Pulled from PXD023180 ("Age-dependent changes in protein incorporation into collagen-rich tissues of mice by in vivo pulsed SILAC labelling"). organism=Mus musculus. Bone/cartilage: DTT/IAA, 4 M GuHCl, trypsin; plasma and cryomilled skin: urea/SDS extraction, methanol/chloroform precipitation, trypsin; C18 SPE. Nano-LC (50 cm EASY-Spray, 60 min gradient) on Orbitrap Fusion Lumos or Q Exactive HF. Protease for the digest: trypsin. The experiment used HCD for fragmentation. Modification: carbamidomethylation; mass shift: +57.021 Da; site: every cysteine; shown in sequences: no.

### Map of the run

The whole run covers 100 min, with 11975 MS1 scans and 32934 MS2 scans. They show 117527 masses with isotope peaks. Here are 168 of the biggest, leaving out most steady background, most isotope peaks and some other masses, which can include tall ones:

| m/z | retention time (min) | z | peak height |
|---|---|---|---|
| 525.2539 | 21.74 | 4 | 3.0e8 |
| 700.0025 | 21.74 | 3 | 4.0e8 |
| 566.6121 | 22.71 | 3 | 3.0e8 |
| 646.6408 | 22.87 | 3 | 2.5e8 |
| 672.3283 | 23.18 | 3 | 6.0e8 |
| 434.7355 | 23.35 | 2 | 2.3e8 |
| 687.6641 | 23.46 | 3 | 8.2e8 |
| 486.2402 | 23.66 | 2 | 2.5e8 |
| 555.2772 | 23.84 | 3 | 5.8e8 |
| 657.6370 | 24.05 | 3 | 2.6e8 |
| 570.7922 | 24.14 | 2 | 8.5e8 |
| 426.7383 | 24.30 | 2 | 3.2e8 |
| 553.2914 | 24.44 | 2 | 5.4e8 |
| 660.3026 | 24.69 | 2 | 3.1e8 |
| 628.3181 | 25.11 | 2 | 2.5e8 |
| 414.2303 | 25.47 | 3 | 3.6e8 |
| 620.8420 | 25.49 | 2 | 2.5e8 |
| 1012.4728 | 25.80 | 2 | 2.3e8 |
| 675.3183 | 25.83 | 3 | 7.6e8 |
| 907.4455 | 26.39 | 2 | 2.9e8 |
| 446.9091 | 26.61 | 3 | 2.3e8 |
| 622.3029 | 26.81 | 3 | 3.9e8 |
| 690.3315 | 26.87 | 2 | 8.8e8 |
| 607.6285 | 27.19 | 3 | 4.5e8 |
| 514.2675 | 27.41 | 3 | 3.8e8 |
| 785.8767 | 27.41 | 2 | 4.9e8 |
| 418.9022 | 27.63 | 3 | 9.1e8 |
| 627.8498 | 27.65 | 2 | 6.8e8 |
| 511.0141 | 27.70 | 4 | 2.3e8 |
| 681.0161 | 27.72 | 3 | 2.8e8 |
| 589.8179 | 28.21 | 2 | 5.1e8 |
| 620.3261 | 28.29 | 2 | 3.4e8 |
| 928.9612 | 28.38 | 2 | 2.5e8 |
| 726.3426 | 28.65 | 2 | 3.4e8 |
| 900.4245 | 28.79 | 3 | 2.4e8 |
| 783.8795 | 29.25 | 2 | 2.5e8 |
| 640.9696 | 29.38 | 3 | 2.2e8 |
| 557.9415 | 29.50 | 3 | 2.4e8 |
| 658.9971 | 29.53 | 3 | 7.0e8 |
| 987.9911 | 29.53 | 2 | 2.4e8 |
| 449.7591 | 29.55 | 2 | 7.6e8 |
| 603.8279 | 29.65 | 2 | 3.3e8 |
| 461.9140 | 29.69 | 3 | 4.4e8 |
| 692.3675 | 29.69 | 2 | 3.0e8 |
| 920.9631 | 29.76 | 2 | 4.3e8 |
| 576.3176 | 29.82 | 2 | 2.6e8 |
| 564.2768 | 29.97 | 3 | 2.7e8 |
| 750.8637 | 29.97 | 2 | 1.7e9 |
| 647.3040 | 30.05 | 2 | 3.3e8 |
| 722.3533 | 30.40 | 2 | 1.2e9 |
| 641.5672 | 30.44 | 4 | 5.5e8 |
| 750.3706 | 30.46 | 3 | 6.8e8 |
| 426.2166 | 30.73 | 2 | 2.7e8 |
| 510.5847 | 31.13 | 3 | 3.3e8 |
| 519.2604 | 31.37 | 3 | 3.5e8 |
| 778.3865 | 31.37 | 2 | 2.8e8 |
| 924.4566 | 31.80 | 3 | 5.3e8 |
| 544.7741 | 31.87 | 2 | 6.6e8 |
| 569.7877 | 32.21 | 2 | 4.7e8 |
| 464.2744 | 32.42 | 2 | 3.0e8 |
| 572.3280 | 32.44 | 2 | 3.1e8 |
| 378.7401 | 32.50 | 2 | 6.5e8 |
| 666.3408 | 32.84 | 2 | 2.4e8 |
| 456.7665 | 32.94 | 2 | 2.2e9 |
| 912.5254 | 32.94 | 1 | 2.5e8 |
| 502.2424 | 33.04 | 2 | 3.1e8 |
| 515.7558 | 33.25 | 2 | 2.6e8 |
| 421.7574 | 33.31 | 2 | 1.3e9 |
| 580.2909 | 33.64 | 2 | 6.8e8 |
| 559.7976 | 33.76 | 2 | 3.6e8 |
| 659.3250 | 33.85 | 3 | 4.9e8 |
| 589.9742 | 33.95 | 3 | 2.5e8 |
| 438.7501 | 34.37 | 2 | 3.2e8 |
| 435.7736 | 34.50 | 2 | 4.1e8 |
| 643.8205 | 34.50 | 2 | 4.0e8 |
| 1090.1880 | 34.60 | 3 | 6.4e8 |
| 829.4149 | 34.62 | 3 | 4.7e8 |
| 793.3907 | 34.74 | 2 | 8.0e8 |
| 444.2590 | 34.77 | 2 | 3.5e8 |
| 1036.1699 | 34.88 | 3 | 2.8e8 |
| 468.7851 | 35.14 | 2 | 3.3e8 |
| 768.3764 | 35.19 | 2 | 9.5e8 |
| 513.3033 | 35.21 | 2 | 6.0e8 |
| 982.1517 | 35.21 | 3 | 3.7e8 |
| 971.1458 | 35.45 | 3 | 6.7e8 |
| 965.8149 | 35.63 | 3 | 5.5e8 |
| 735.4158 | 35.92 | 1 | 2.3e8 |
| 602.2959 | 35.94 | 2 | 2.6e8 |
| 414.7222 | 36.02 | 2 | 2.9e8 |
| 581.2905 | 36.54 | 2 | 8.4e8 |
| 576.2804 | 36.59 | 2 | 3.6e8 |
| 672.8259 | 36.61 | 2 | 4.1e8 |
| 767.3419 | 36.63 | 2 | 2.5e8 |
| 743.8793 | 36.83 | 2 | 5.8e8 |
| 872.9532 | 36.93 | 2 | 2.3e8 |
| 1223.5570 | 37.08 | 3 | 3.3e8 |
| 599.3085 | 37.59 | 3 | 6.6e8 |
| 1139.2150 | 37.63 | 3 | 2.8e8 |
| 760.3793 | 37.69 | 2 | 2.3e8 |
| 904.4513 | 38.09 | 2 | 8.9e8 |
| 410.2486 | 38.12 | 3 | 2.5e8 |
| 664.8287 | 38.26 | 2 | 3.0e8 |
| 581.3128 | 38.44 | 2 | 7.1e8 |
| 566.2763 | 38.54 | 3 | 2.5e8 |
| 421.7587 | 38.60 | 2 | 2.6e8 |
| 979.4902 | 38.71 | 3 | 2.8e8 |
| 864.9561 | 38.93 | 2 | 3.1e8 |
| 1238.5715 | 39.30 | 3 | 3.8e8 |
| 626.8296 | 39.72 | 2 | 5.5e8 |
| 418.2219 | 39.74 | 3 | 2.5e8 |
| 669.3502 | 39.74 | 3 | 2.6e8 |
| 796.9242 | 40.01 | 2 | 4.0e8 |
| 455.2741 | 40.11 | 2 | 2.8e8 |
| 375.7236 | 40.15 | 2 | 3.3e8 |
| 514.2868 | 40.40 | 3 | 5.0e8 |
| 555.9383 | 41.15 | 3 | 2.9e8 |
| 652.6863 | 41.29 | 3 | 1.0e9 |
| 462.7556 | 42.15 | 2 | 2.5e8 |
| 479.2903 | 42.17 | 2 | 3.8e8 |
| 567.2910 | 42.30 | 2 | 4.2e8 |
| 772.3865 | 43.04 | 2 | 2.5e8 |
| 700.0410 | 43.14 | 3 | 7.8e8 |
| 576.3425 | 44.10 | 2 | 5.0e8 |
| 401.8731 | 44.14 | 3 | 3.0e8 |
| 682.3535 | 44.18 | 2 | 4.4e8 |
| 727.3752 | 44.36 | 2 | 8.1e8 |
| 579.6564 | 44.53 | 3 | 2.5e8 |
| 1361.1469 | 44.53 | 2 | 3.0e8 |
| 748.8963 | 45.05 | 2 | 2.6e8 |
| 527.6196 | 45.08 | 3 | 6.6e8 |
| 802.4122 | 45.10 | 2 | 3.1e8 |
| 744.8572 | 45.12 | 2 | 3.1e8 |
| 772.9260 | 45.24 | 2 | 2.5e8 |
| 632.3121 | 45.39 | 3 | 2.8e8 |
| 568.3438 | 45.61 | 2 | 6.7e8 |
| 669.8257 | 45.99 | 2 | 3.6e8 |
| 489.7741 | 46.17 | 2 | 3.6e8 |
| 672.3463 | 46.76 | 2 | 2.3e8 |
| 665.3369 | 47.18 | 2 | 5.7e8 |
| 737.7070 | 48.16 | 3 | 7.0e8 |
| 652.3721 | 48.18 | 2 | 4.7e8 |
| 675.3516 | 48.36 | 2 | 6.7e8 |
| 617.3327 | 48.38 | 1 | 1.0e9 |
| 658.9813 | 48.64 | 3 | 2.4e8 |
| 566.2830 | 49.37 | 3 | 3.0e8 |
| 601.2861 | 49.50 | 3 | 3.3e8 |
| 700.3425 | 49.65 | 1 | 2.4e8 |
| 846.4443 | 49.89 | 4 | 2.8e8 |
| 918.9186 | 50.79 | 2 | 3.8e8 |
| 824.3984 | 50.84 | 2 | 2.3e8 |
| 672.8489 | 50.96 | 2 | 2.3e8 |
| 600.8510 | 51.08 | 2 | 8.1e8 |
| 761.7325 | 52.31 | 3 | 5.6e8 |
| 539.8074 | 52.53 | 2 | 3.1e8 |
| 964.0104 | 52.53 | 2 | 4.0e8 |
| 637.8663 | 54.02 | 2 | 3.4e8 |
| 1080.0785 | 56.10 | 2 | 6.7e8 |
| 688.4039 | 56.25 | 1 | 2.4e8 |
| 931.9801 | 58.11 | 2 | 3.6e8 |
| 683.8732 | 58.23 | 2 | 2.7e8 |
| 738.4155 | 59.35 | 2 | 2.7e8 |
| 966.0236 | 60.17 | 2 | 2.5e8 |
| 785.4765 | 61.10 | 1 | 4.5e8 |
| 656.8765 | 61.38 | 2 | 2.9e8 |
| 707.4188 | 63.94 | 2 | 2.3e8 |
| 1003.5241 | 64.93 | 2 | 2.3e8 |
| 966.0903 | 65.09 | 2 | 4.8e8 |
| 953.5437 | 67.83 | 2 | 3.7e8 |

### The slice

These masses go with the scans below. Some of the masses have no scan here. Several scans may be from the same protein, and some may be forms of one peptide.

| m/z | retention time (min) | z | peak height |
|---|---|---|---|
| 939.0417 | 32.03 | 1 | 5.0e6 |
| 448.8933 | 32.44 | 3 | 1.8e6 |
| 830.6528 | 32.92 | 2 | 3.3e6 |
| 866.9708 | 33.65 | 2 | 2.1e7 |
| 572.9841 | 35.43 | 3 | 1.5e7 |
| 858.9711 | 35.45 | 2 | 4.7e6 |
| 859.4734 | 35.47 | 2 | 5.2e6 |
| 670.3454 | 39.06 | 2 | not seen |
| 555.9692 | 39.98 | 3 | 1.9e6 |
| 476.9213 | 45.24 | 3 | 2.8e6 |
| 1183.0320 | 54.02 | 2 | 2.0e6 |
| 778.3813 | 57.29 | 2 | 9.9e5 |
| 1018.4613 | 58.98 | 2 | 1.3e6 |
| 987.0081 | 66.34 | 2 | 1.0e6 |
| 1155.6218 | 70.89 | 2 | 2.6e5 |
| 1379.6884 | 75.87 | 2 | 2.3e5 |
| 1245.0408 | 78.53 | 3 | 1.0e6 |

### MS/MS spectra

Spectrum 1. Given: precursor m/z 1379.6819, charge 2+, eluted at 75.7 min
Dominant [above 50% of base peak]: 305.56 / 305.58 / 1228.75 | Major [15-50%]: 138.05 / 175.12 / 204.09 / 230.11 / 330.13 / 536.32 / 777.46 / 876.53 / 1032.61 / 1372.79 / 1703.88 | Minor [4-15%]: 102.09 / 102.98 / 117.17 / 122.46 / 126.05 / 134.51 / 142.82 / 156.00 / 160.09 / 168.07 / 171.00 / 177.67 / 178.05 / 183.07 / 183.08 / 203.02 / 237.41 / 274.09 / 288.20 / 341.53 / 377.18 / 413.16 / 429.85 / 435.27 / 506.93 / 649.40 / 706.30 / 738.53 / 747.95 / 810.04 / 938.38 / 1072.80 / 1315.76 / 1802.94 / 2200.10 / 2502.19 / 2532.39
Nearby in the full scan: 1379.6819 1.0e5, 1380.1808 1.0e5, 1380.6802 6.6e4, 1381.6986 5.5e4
Ranked matches:
1. DDVTQFSYVDSEGSPVGVVQLTFLR	0.99
What each peak is: {"1228.75": "y11", "876.53": "y7", "777.46": "y6", "1372.79": "y13", "1032.61": "y9", "1703.88": "y16", "330.13": "b3", "536.32": "y4", "175.12": "y1", "230.11": "TQ internal", "288.20": "y2", "1315.76": "y12", "435.27": "y3", "649.40": "y5", "706.30": "b6", "938.38": "b8-H2O", "413.16": "b4-H2O", "377.18": "TQF internal"}

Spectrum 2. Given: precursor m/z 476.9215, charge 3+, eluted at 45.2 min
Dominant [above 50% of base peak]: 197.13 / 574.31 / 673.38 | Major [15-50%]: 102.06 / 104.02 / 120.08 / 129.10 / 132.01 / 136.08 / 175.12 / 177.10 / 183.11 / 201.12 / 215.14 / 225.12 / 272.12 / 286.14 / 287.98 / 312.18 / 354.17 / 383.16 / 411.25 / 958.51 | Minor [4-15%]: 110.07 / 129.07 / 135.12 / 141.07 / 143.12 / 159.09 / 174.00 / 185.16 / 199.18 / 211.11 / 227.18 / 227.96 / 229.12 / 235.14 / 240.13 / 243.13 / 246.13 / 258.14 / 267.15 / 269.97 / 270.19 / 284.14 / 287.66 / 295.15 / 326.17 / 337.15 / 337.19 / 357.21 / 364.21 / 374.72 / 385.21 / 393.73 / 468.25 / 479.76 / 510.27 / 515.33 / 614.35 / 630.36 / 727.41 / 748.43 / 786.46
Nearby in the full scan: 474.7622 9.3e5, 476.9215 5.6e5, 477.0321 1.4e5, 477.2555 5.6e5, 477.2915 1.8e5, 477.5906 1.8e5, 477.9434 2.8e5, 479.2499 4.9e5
Ranked matches:
1. ELEVGDIVYVHR	0.99
What each peak is: {"574.31": "y4", "673.38": "y5", "215.14": "a2", "201.12": "EV-CO internal", "175.12": "y1", "411.25": "y3", "102.06": "a1", "286.14": "EVG internal", "225.12": "b2-H2O", "312.18": "y2", "354.17": "b3-H2O", "136.08": "imm. Y", "958.51": "y8", "272.12": "VGD internal", "229.12": "EV internal", "243.13": "b2", "479.76": "y8++", "786.46": "y6", "110.07": "imm. H", "211.11": "EV-H2O internal", "385.21": "VGDI internal", "393.73": "y6++", "337.19": "y5++", "287.66": "y4++", "295.15": "y2-NH3"}

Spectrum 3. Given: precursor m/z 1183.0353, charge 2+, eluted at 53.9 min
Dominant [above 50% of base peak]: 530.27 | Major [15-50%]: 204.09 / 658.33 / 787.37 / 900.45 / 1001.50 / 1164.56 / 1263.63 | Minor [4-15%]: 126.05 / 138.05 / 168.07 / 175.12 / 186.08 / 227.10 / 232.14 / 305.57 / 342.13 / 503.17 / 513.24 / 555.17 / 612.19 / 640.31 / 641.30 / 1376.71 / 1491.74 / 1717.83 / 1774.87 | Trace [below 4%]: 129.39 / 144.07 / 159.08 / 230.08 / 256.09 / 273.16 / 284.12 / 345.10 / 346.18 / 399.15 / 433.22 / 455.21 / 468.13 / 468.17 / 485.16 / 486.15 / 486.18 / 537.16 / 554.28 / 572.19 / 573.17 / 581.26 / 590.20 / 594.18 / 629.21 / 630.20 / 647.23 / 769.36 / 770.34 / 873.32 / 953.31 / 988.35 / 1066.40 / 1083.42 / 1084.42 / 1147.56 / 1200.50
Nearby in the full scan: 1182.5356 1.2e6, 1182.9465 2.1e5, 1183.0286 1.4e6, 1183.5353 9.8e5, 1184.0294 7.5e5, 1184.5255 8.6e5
Ranked matches:
1. GTDNDSGPEDLVYTIEQPSNGR isolated at M+1	0.99
What each peak is: {"530.27": "y5", "1164.56": "y10", "787.37": "y7", "1001.50": "y9", "658.33": "y6", "900.45": "y8", "1263.63": "y11", "232.14": "y2", "1376.71": "y12", "342.13": "PED internal", "641.30": "y6-NH3", "513.24": "y5-NH3", "1491.74": "y13", "1717.83": "y15", "640.31": "y6-H2O", "503.17": "b5", "175.12": "y1", "1774.87": "y16", "227.10": "PE internal", "399.15": "GPED internal", "433.22": "y4", "230.08": "DN internal", "346.18": "y3", "455.21": "PEDL internal", "769.36": "y7-H2O", "573.17": "b6-NH3", "1200.50": "b12", "647.23": "b7", "554.28": "PEDLV internal", "770.34": "y7-NH3", "345.10": "DND internal", "590.20": "b6", "485.16": "b5-H2O", "1084.42": "b11-H2O iso1", "630.20": "b7-NH3", "873.32": "b9", "572.19": "b6-H2O", "486.15": "b5-NH3", "1083.42": "b11-H2O", "629.21": "b7-H2O", "159.08": "b2", "256.09": "b3-H2O", "988.35": "b10", "284.12": "GPE internal"}

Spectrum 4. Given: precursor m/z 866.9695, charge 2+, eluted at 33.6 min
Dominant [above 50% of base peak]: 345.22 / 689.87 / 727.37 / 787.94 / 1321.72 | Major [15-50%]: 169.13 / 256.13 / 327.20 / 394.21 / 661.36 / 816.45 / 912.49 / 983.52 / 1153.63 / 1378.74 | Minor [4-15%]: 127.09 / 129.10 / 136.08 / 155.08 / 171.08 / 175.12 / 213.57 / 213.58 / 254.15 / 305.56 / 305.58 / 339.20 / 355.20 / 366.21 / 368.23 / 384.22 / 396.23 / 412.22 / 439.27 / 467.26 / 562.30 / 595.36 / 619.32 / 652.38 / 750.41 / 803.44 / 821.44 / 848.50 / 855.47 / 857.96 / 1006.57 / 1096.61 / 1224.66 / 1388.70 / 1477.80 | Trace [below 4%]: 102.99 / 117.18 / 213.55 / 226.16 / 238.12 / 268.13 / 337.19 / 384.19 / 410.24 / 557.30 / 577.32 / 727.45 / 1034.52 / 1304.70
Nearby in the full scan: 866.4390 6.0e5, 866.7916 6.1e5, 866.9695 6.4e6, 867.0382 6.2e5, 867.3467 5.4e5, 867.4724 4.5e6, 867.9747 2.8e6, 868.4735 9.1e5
Ranked matches:
1. TGPVGPAGLAGKP(ox)GPDGLR	0.75
What each peak is: {"727.37": "y7", "689.87": "y15++", "345.22": "y3", "787.94": "y17++", "1321.72": "y14", "1378.74": "y15", "983.52": "y10", "661.36": "y14++", "912.49": "y9", "1153.63": "y12", "327.20": "a4", "394.21": "b5-H2O", "256.13": "b3", "816.45": "y18++", "175.12": "y1", "1096.61": "y11", "562.30": "b7-H2O", "857.96": "p-H2O++", "412.22": "b5", "1224.66": "y13", "467.26": "PAGLAG internal", "619.32": "b8-H2O", "254.15": "GPV internal", "384.22": "a5", "750.41": "b9", "355.20": "b4", "1006.57": "b12", "1477.80": "y16", "155.08": "GP internal", "171.08": "P(ox)G internal", "803.44": "b10-H2O", "821.44": "b10", "396.23": "KP(ox)GP internal", "339.20": "PAGL internal", "127.09": "GP-CO internal", "855.47": "y8", "557.30": "y5", "1304.70": "y14-NH3", "577.32": "y12++", "238.12": "b3-H2O", "268.13": "P(ox)GP internal", "410.24": "PAGLA internal", "337.19": "b4-H2O"}

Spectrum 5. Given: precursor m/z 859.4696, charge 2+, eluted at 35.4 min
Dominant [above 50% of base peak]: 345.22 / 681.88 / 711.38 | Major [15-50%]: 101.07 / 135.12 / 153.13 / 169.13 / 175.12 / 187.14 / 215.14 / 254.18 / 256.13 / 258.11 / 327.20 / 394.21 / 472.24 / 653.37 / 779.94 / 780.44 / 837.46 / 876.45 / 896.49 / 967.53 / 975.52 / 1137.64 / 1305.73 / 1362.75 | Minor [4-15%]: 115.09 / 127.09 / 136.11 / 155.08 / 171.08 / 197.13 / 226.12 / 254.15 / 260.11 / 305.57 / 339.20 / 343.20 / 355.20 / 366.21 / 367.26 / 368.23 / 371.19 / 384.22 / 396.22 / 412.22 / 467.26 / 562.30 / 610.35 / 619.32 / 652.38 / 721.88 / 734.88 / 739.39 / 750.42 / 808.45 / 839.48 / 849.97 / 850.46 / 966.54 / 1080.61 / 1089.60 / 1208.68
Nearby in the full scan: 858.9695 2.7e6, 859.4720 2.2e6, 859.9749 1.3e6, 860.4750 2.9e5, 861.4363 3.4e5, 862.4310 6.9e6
Ranked matches:
1. TGPVGPAGLAGKPGPDGLR isolated at M+1	0.90
What each peak is: {"711.38": "y7", "345.22": "y3", "681.88": "y15++", "967.53": "y10", "169.13": "PV-CO internal", "780.44": "y17++ iso1", "896.49": "y9", "1305.73": "y14", "1362.75": "y15", "653.37": "y14++", "327.20": "a4", "779.94": "y17++", "1137.64": "y12", "256.13": "b3", "394.21": "b5-H2O", "175.12": "y1", "850.46": "p-NH3++", "254.15": "GPV internal", "808.45": "y18++", "155.08": "GP internal", "384.22": "a5", "127.09": "GP-CO internal", "562.30": "b7-H2O", "467.26": "PAGLAG internal", "412.22": "b5", "849.97": "p-H2O++", "1080.61": "y11", "355.20": "b4", "339.20": "PAGL internal", "197.13": "PV internal", "750.42": "b9", "619.32": "b8-H2O", "1208.68": "y13", "226.12": "GPA internal", "839.48": "y8"}

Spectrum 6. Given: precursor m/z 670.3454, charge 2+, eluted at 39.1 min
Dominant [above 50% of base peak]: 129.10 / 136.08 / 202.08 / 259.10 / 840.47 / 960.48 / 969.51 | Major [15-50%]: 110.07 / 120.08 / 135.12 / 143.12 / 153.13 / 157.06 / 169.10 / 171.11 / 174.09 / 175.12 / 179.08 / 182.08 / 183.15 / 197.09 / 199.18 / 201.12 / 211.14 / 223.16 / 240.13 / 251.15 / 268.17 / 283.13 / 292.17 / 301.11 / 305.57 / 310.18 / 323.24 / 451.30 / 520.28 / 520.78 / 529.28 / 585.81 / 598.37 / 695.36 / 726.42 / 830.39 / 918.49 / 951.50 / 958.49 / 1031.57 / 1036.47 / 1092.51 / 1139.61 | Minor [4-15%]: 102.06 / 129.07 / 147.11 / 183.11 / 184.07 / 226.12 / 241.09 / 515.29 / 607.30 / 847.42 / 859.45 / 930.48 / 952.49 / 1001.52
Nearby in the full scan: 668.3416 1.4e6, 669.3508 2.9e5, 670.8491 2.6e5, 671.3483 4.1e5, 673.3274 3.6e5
Ranked matches:
1. RPWFAGDKVTY	0.45
What each peak is: {"136.08": "imm. Y", "830.39": "b7", "283.13": "y2", "120.08": "imm. F", "520.78": "b9-H2O++ iso1", "520.28": "b9-H2O++", "529.28": "b9++", "958.49": "b8", "182.08": "y1", "607.30": "y5-H2O"}

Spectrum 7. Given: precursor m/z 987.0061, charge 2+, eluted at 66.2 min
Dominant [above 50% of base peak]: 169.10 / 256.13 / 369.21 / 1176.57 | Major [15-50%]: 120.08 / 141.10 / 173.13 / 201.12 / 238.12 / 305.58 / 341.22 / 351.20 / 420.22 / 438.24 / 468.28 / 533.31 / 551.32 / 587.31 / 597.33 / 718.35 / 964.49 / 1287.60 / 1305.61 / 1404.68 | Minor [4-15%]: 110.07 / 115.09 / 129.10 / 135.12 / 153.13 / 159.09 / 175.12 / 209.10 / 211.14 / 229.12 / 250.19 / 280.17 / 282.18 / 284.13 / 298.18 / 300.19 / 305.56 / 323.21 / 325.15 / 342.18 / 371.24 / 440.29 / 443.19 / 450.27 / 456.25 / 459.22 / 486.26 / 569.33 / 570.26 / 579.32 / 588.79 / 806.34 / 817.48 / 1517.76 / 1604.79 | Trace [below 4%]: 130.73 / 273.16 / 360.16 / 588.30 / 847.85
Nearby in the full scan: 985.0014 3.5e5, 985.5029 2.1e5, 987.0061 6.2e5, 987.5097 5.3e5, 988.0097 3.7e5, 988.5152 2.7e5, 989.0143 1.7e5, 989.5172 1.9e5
Ranked matches:
1. SLPASLVEPDFVMTDFAK(+6)	0.99
What each peak is: {"1176.57": "y10", "256.13": "PAS internal", "169.10": "PA internal", "369.21": "b4", "351.20": "b4-H2O", "1305.61": "y11", "1404.68": "y12", "238.12": "PAS-H2O internal", "141.10": "PA-CO internal", "718.35": "y6", "468.28": "PASLV internal", "120.08": "imm. F", "341.22": "a4", "173.13": "a2", "597.33": "PASLVE internal", "438.24": "b5-H2O", "587.31": "y5", "1287.60": "y11-H2O", "551.32": "b6-H2O", "964.49": "y8", "201.12": "b2", "298.18": "b3", "486.26": "y4", "371.24": "y3", "282.18": "LPA internal", "135.12": "y1-H2O", "569.33": "b6", "459.22": "PDFV internal", "229.12": "VE internal", "211.14": "LP internal", "280.17": "b3-H2O", "1517.76": "y13", "300.19": "SLV internal", "1604.79": "y14", "588.79": "y10++", "456.25": "b5", "153.13": "y1", "360.16": "PDF internal"}

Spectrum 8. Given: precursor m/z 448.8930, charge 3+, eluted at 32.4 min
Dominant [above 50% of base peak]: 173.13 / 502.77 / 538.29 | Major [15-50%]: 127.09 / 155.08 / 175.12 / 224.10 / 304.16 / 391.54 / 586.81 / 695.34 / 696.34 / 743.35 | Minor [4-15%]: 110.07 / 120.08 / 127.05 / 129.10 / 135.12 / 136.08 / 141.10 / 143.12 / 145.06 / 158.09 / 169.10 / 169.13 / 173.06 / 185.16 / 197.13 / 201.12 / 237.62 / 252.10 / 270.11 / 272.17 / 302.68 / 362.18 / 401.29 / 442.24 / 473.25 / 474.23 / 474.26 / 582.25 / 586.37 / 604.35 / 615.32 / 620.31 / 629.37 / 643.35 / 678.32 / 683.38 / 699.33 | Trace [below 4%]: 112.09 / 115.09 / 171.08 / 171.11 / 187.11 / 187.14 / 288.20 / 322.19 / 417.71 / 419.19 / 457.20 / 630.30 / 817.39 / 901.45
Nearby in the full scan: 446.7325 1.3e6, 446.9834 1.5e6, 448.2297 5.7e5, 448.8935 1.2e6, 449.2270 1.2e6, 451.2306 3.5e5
Ranked matches:
1. DGPAGIRGFP(ox)GER	0.35
2. DGPAGLRGFP(ox)GER	0.35
The sequence fits with Ile and with Leu.
What each peak is for the first candidate: {"538.29": "y10++", "502.77": "y9++", "586.81": "y11++", "175.12": "y1", "127.09": "GP-CO internal", "391.54": "y11+++", "304.16": "y2", "155.08": "GP internal", "474.23": "y4", "145.06": "a2", "141.10": "PA-CO internal", "252.10": "b3-H2O", "678.32": "y6", "120.08": "imm. F", "143.12": "GI-CO internal", "270.11": "b3", "169.10": "PA internal", "173.06": "b2", "158.09": "y1-NH3", "237.62": "y4++", "615.32": "y12++", "474.26": "y8++", "417.71": "y7++", "457.20": "y4-NH3", "817.39": "y7-NH3", "112.09": "imm. R-NH3", "171.11": "GI internal", "171.08": "P(ox)G internal"}

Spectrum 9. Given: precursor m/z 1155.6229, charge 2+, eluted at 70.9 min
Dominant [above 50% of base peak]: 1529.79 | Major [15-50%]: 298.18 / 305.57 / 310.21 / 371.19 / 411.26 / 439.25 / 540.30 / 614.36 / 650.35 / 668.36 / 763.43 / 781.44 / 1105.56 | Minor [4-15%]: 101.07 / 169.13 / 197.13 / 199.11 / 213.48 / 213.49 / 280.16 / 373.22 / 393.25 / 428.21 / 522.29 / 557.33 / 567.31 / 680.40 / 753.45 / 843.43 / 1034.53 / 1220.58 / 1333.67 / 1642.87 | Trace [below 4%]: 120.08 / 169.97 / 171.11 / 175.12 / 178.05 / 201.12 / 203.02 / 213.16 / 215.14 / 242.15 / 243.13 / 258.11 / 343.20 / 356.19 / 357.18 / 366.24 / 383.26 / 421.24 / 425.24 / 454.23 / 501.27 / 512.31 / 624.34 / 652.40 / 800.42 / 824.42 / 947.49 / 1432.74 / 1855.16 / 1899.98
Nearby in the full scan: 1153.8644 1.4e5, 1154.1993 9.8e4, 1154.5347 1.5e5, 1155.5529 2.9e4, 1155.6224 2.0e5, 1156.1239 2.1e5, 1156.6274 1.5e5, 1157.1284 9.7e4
Ranked matches:
1. TPVLEQLPVLDASFADLGAPTR	0.99
What each peak is: {"1529.79": "y15", "668.36": "b6", "298.18": "b3", "614.36": "y6", "411.26": "b4", "540.30": "b5", "781.44": "b7", "1105.56": "y11", "310.21": "PVL internal", "650.35": "b6-H2O", "439.25": "PVLE internal", "371.19": "LEQ internal", "763.43": "b7-H2O", "567.31": "PVLEQ internal", "197.13": "PV internal", "169.13": "PV-CO internal", "1220.58": "y12", "373.22": "y3", "280.16": "b3-H2O", "680.40": "PVLEQL internal", "522.29": "b5-H2O", "1333.67": "y13", "753.45": "a7", "1034.53": "y10", "199.11": "b2", "101.07": "imm. Q", "1642.87": "y16", "393.25": "b4-H2O", "243.13": "LE internal", "215.14": "LE-CO internal", "175.12": "y1", "258.11": "EQ internal", "425.24": "PVLD internal", "171.11": "a2", "357.18": "ADLG internal", "120.08": "imm. F", "383.26": "a4", "501.27": "y5", "800.42": "y8", "1432.74": "y14", "356.19": "y3-NH3", "512.31": "a5", "242.15": "QL internal", "947.49": "y9", "1899.98": "y18", "213.16": "VL internal"}

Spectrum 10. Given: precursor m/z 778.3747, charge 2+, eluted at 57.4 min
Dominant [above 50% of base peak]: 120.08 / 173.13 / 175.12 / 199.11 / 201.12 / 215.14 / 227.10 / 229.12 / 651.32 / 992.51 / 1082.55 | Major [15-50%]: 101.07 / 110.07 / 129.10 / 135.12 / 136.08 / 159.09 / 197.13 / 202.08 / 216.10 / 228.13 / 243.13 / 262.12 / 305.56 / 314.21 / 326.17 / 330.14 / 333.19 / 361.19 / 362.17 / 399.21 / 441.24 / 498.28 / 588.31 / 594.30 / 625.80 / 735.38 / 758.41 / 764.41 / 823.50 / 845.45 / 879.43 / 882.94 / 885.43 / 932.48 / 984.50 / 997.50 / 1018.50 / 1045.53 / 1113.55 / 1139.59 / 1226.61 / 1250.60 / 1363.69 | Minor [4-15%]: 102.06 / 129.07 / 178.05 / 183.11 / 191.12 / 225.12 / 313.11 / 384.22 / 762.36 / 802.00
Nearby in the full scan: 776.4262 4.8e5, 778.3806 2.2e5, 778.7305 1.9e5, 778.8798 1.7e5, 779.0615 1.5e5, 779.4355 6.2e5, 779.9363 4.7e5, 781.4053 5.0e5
Ranked matches:
1. NSQSFFSGLFGGSSK(+6)	0.99
What each peak is: {"120.08": "imm. F", "992.51": "y10", "845.45": "y9", "101.07": "imm. Q", "441.24": "y5", "1226.61": "y12", "588.31": "y6", "135.12": "y1-H2O", "758.41": "y8", "1139.59": "y11", "330.14": "b3", "202.08": "b2", "313.11": "b3-NH3", "384.22": "y4"}

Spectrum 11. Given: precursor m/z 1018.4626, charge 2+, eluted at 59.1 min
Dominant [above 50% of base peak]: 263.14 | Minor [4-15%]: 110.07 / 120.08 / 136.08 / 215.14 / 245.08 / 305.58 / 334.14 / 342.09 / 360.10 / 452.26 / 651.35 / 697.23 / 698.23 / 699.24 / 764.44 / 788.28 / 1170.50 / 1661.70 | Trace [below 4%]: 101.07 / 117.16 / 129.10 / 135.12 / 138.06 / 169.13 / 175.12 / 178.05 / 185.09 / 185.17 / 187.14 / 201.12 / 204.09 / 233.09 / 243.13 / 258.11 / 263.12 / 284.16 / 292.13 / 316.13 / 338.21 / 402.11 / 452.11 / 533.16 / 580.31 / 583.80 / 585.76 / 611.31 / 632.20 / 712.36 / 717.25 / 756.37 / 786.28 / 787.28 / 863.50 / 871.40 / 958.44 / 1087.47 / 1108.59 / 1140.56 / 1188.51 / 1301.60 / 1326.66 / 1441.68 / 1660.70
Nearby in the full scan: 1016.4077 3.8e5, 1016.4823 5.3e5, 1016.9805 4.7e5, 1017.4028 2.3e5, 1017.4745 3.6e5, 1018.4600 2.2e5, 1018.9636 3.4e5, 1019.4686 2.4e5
Ranked matches:
1. LVYQHDDSETIEDDIPF	0.99
What each peak is: {"263.14": "y2", "136.08": "imm. Y", "120.08": "imm. F", "1170.50": "b10-H2O", "110.07": "imm. H", "215.14": "TI internal", "245.08": "ED internal", "1661.70": "b14 iso1", "342.09": "EDD-H2O internal", "360.10": "EDD internal", "1188.51": "b10", "1087.47": "b9", "187.14": "TI-CO internal", "1660.70": "b14", "101.07": "imm. Q", "585.76": "b10-H2O++", "185.17": "a2", "243.13": "IE internal", "871.40": "b7", "756.37": "b6", "1301.60": "b11", "292.13": "YQ internal", "958.44": "b8"}

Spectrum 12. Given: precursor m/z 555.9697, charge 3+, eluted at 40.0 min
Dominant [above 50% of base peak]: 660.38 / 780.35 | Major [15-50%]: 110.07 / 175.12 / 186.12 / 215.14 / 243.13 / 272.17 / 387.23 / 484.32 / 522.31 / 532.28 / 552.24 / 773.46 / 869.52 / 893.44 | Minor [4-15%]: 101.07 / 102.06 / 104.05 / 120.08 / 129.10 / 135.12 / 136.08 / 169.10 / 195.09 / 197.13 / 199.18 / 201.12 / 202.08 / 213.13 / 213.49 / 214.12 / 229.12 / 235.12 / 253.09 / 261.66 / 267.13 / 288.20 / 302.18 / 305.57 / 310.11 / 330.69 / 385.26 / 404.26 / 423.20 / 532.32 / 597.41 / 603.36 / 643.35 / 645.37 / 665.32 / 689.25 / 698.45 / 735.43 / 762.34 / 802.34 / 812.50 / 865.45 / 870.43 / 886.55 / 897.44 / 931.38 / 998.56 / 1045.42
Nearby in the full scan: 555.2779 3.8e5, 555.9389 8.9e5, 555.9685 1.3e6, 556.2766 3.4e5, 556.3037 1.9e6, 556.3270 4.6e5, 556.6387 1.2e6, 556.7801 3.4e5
Ranked matches:
1. HGDLELDILGAQTRK	0.99
What each peak is: {"660.38": "y6", "780.35": "b7", "869.52": "y8-NH3", "773.46": "y7", "110.07": "imm. H", "552.24": "b5", "893.44": "b8", "387.23": "y7++", "229.12": "DL internal", "665.32": "b6", "603.36": "y5", "330.69": "y6++", "102.06": "imm. E", "532.32": "y4", "423.20": "b4", "129.10": "y1-H2O", "201.12": "DL-CO internal", "404.26": "y3", "195.09": "b2", "643.35": "y6-NH3", "310.11": "b3", "101.07": "imm. Q", "762.34": "b7-H2O", "886.55": "y8", "302.18": "y5++"}
Likely also present: IEGNTLVIPR, charge 2, m/z 556.33; its peaks: y1 175.12, b2 243.13, y2 272.17, y3 385.26, y4 484.32, y5 597.41, y6 698.45, y7 812.50, y9 998.56

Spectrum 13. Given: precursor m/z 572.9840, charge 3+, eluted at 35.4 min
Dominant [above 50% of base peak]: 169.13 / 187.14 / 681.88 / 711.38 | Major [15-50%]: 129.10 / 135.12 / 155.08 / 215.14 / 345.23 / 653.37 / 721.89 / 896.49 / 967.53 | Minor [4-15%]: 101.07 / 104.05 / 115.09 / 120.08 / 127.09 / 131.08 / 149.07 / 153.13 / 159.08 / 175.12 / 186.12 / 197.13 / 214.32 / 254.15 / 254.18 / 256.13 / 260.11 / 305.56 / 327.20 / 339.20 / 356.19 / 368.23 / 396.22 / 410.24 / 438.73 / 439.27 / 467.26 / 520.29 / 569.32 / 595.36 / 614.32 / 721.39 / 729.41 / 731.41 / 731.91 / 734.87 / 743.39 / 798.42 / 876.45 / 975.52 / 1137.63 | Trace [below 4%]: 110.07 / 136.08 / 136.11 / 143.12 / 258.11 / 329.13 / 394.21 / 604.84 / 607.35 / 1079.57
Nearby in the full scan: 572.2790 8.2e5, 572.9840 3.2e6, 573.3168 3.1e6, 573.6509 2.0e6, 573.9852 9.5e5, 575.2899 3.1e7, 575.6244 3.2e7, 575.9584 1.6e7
Ranked matches:
1. TGPVGPAGLAGKPGPDGLR	0.99
What each peak is: {"711.38": "y7", "681.88": "y15++", "653.37": "y14++", "345.23": "y3", "896.49": "y9", "967.53": "y10", "731.91": "y16++ iso1", "356.19": "y7++", "175.12": "y1", "520.29": "y17+++", "256.13": "b3", "467.26": "PAGLAG internal", "731.41": "y16++", "254.15": "GPV internal", "569.32": "y12++", "410.24": "PAGLA internal", "339.20": "PAGL internal", "159.08": "b2", "1137.63": "y12", "131.08": "a2", "614.32": "y6", "394.21": "b5-H2O", "604.84": "y13++"}

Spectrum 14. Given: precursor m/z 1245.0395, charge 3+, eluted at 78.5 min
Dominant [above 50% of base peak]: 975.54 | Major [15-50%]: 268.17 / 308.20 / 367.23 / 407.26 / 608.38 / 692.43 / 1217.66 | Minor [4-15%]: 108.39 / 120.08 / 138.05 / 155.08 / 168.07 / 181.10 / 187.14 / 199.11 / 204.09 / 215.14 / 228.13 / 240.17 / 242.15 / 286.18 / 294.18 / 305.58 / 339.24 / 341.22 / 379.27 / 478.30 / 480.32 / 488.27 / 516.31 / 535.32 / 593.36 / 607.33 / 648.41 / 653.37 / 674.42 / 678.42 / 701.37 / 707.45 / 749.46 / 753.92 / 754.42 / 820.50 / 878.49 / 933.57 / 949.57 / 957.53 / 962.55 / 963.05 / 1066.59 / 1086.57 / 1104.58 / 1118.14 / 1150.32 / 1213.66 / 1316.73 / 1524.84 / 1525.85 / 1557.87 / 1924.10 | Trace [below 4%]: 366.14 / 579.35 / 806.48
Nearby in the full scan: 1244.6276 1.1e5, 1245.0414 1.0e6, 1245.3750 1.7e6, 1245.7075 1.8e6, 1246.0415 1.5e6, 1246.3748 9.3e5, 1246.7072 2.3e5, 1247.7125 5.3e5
Ranked matches:
1. TLAPPLVQITGPYFPTLPGLVLQVLEPPQHGALQK	0.90
What each peak is: {"975.54": "y9", "407.26": "PPLV internal", "692.43": "b7", "1217.66": "y11", "268.17": "b3-H2O", "367.23": "PGLV internal", "308.20": "PPL internal", "608.38": "PGLVLQ internal", "648.41": "PPLVQI internal", "535.32": "PPLVQ internal", "1104.58": "y10", "488.27": "y9++", "215.14": "b2", "480.32": "PGLVL internal", "120.08": "imm. F", "181.10": "PT-H2O internal", "187.14": "a2", "1316.73": "y12", "1924.10": "y18", "963.05": "y18++ iso1", "341.22": "LVQ internal", "933.57": "b9", "516.31": "y5", "155.08": "GP internal", "653.37": "y6", "242.15": "QI internal", "820.50": "b8", "1557.87": "y14", "1086.57": "y10-H2O", "199.11": "PT internal", "878.49": "y8", "962.55": "y18++", "593.36": "b6", "286.18": "b3", "1118.14": "y21++", "674.42": "b7-H2O", "228.13": "VQ internal", "579.35": "PTLPGL internal"}

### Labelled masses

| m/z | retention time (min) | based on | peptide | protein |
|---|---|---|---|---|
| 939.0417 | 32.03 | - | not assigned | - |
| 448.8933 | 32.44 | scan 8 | DGPAGIRGFP(ox)GER (only a guess) | Col11a2 (or a close relative), if the peptide is right |
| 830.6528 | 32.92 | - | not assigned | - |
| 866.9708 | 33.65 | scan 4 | TGPVGPAGLAGKP(ox)GPDGLR (uncertain) | Col11a2, if the peptide is right |
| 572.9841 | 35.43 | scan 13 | TGPVGPAGLAGKPGPDGLR | Col11a2 |
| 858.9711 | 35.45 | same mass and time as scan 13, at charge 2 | TGPVGPAGLAGKPGPDGLR | Col11a2 |
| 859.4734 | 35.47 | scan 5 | TGPVGPAGLAGKPGPDGLR isolated at M+1 | Col11a2 |
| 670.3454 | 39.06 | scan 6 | RPWFAGDKVTY (only a guess) | Gstm1 (or a close relative), if the peptide is right |
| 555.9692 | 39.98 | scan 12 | HGDLELDILGAQTRK | Cspg4 |
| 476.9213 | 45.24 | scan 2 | ELEVGDIVYVHR | Cspg4 |
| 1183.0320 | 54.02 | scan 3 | GTDNDSGPEDLVYTIEQPSNGR isolated at M+1 | Cspg4 |
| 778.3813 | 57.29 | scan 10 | NSQSFFSGLFGGSSK(+6) | Napa |
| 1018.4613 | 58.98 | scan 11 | LVYQHDDSETIEDDIPF | Cspg4 |
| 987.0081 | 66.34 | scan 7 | SLPASLVEPDFVMTDFAK(+6) | Uba1 |
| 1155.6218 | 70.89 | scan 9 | TPVLEQLPVLDASFADLGAPTR | Col11a2 |
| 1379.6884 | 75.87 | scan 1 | DDVTQFSYVDSEGSPVGVVQLTFLR | Col11a2 |
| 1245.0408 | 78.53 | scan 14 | TLAPPLVQITGPYFPTLPGLVLQVLEPPQHGALQK | Cspg4 |

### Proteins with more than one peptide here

- Scans 1, 5, 9 and 13: 3 peptides of Collagen alpha-2(XI) chain (Col11a2, Q64739). These scans cover residues 1350-1368, 1617-1641 and 1702-1723 of its 1736 residues. Scans 4 and 8 may belong here too.
- Scans 2, 3, 11, 12 and 14: 5 peptides of Chondroitin sulfate proteoglycan 4 (Cspg4, Q8VHY0). These scans cover residues 479-493, 621-632, 975-991, 1379-1413 and 1504-1525 of its 2327 residues.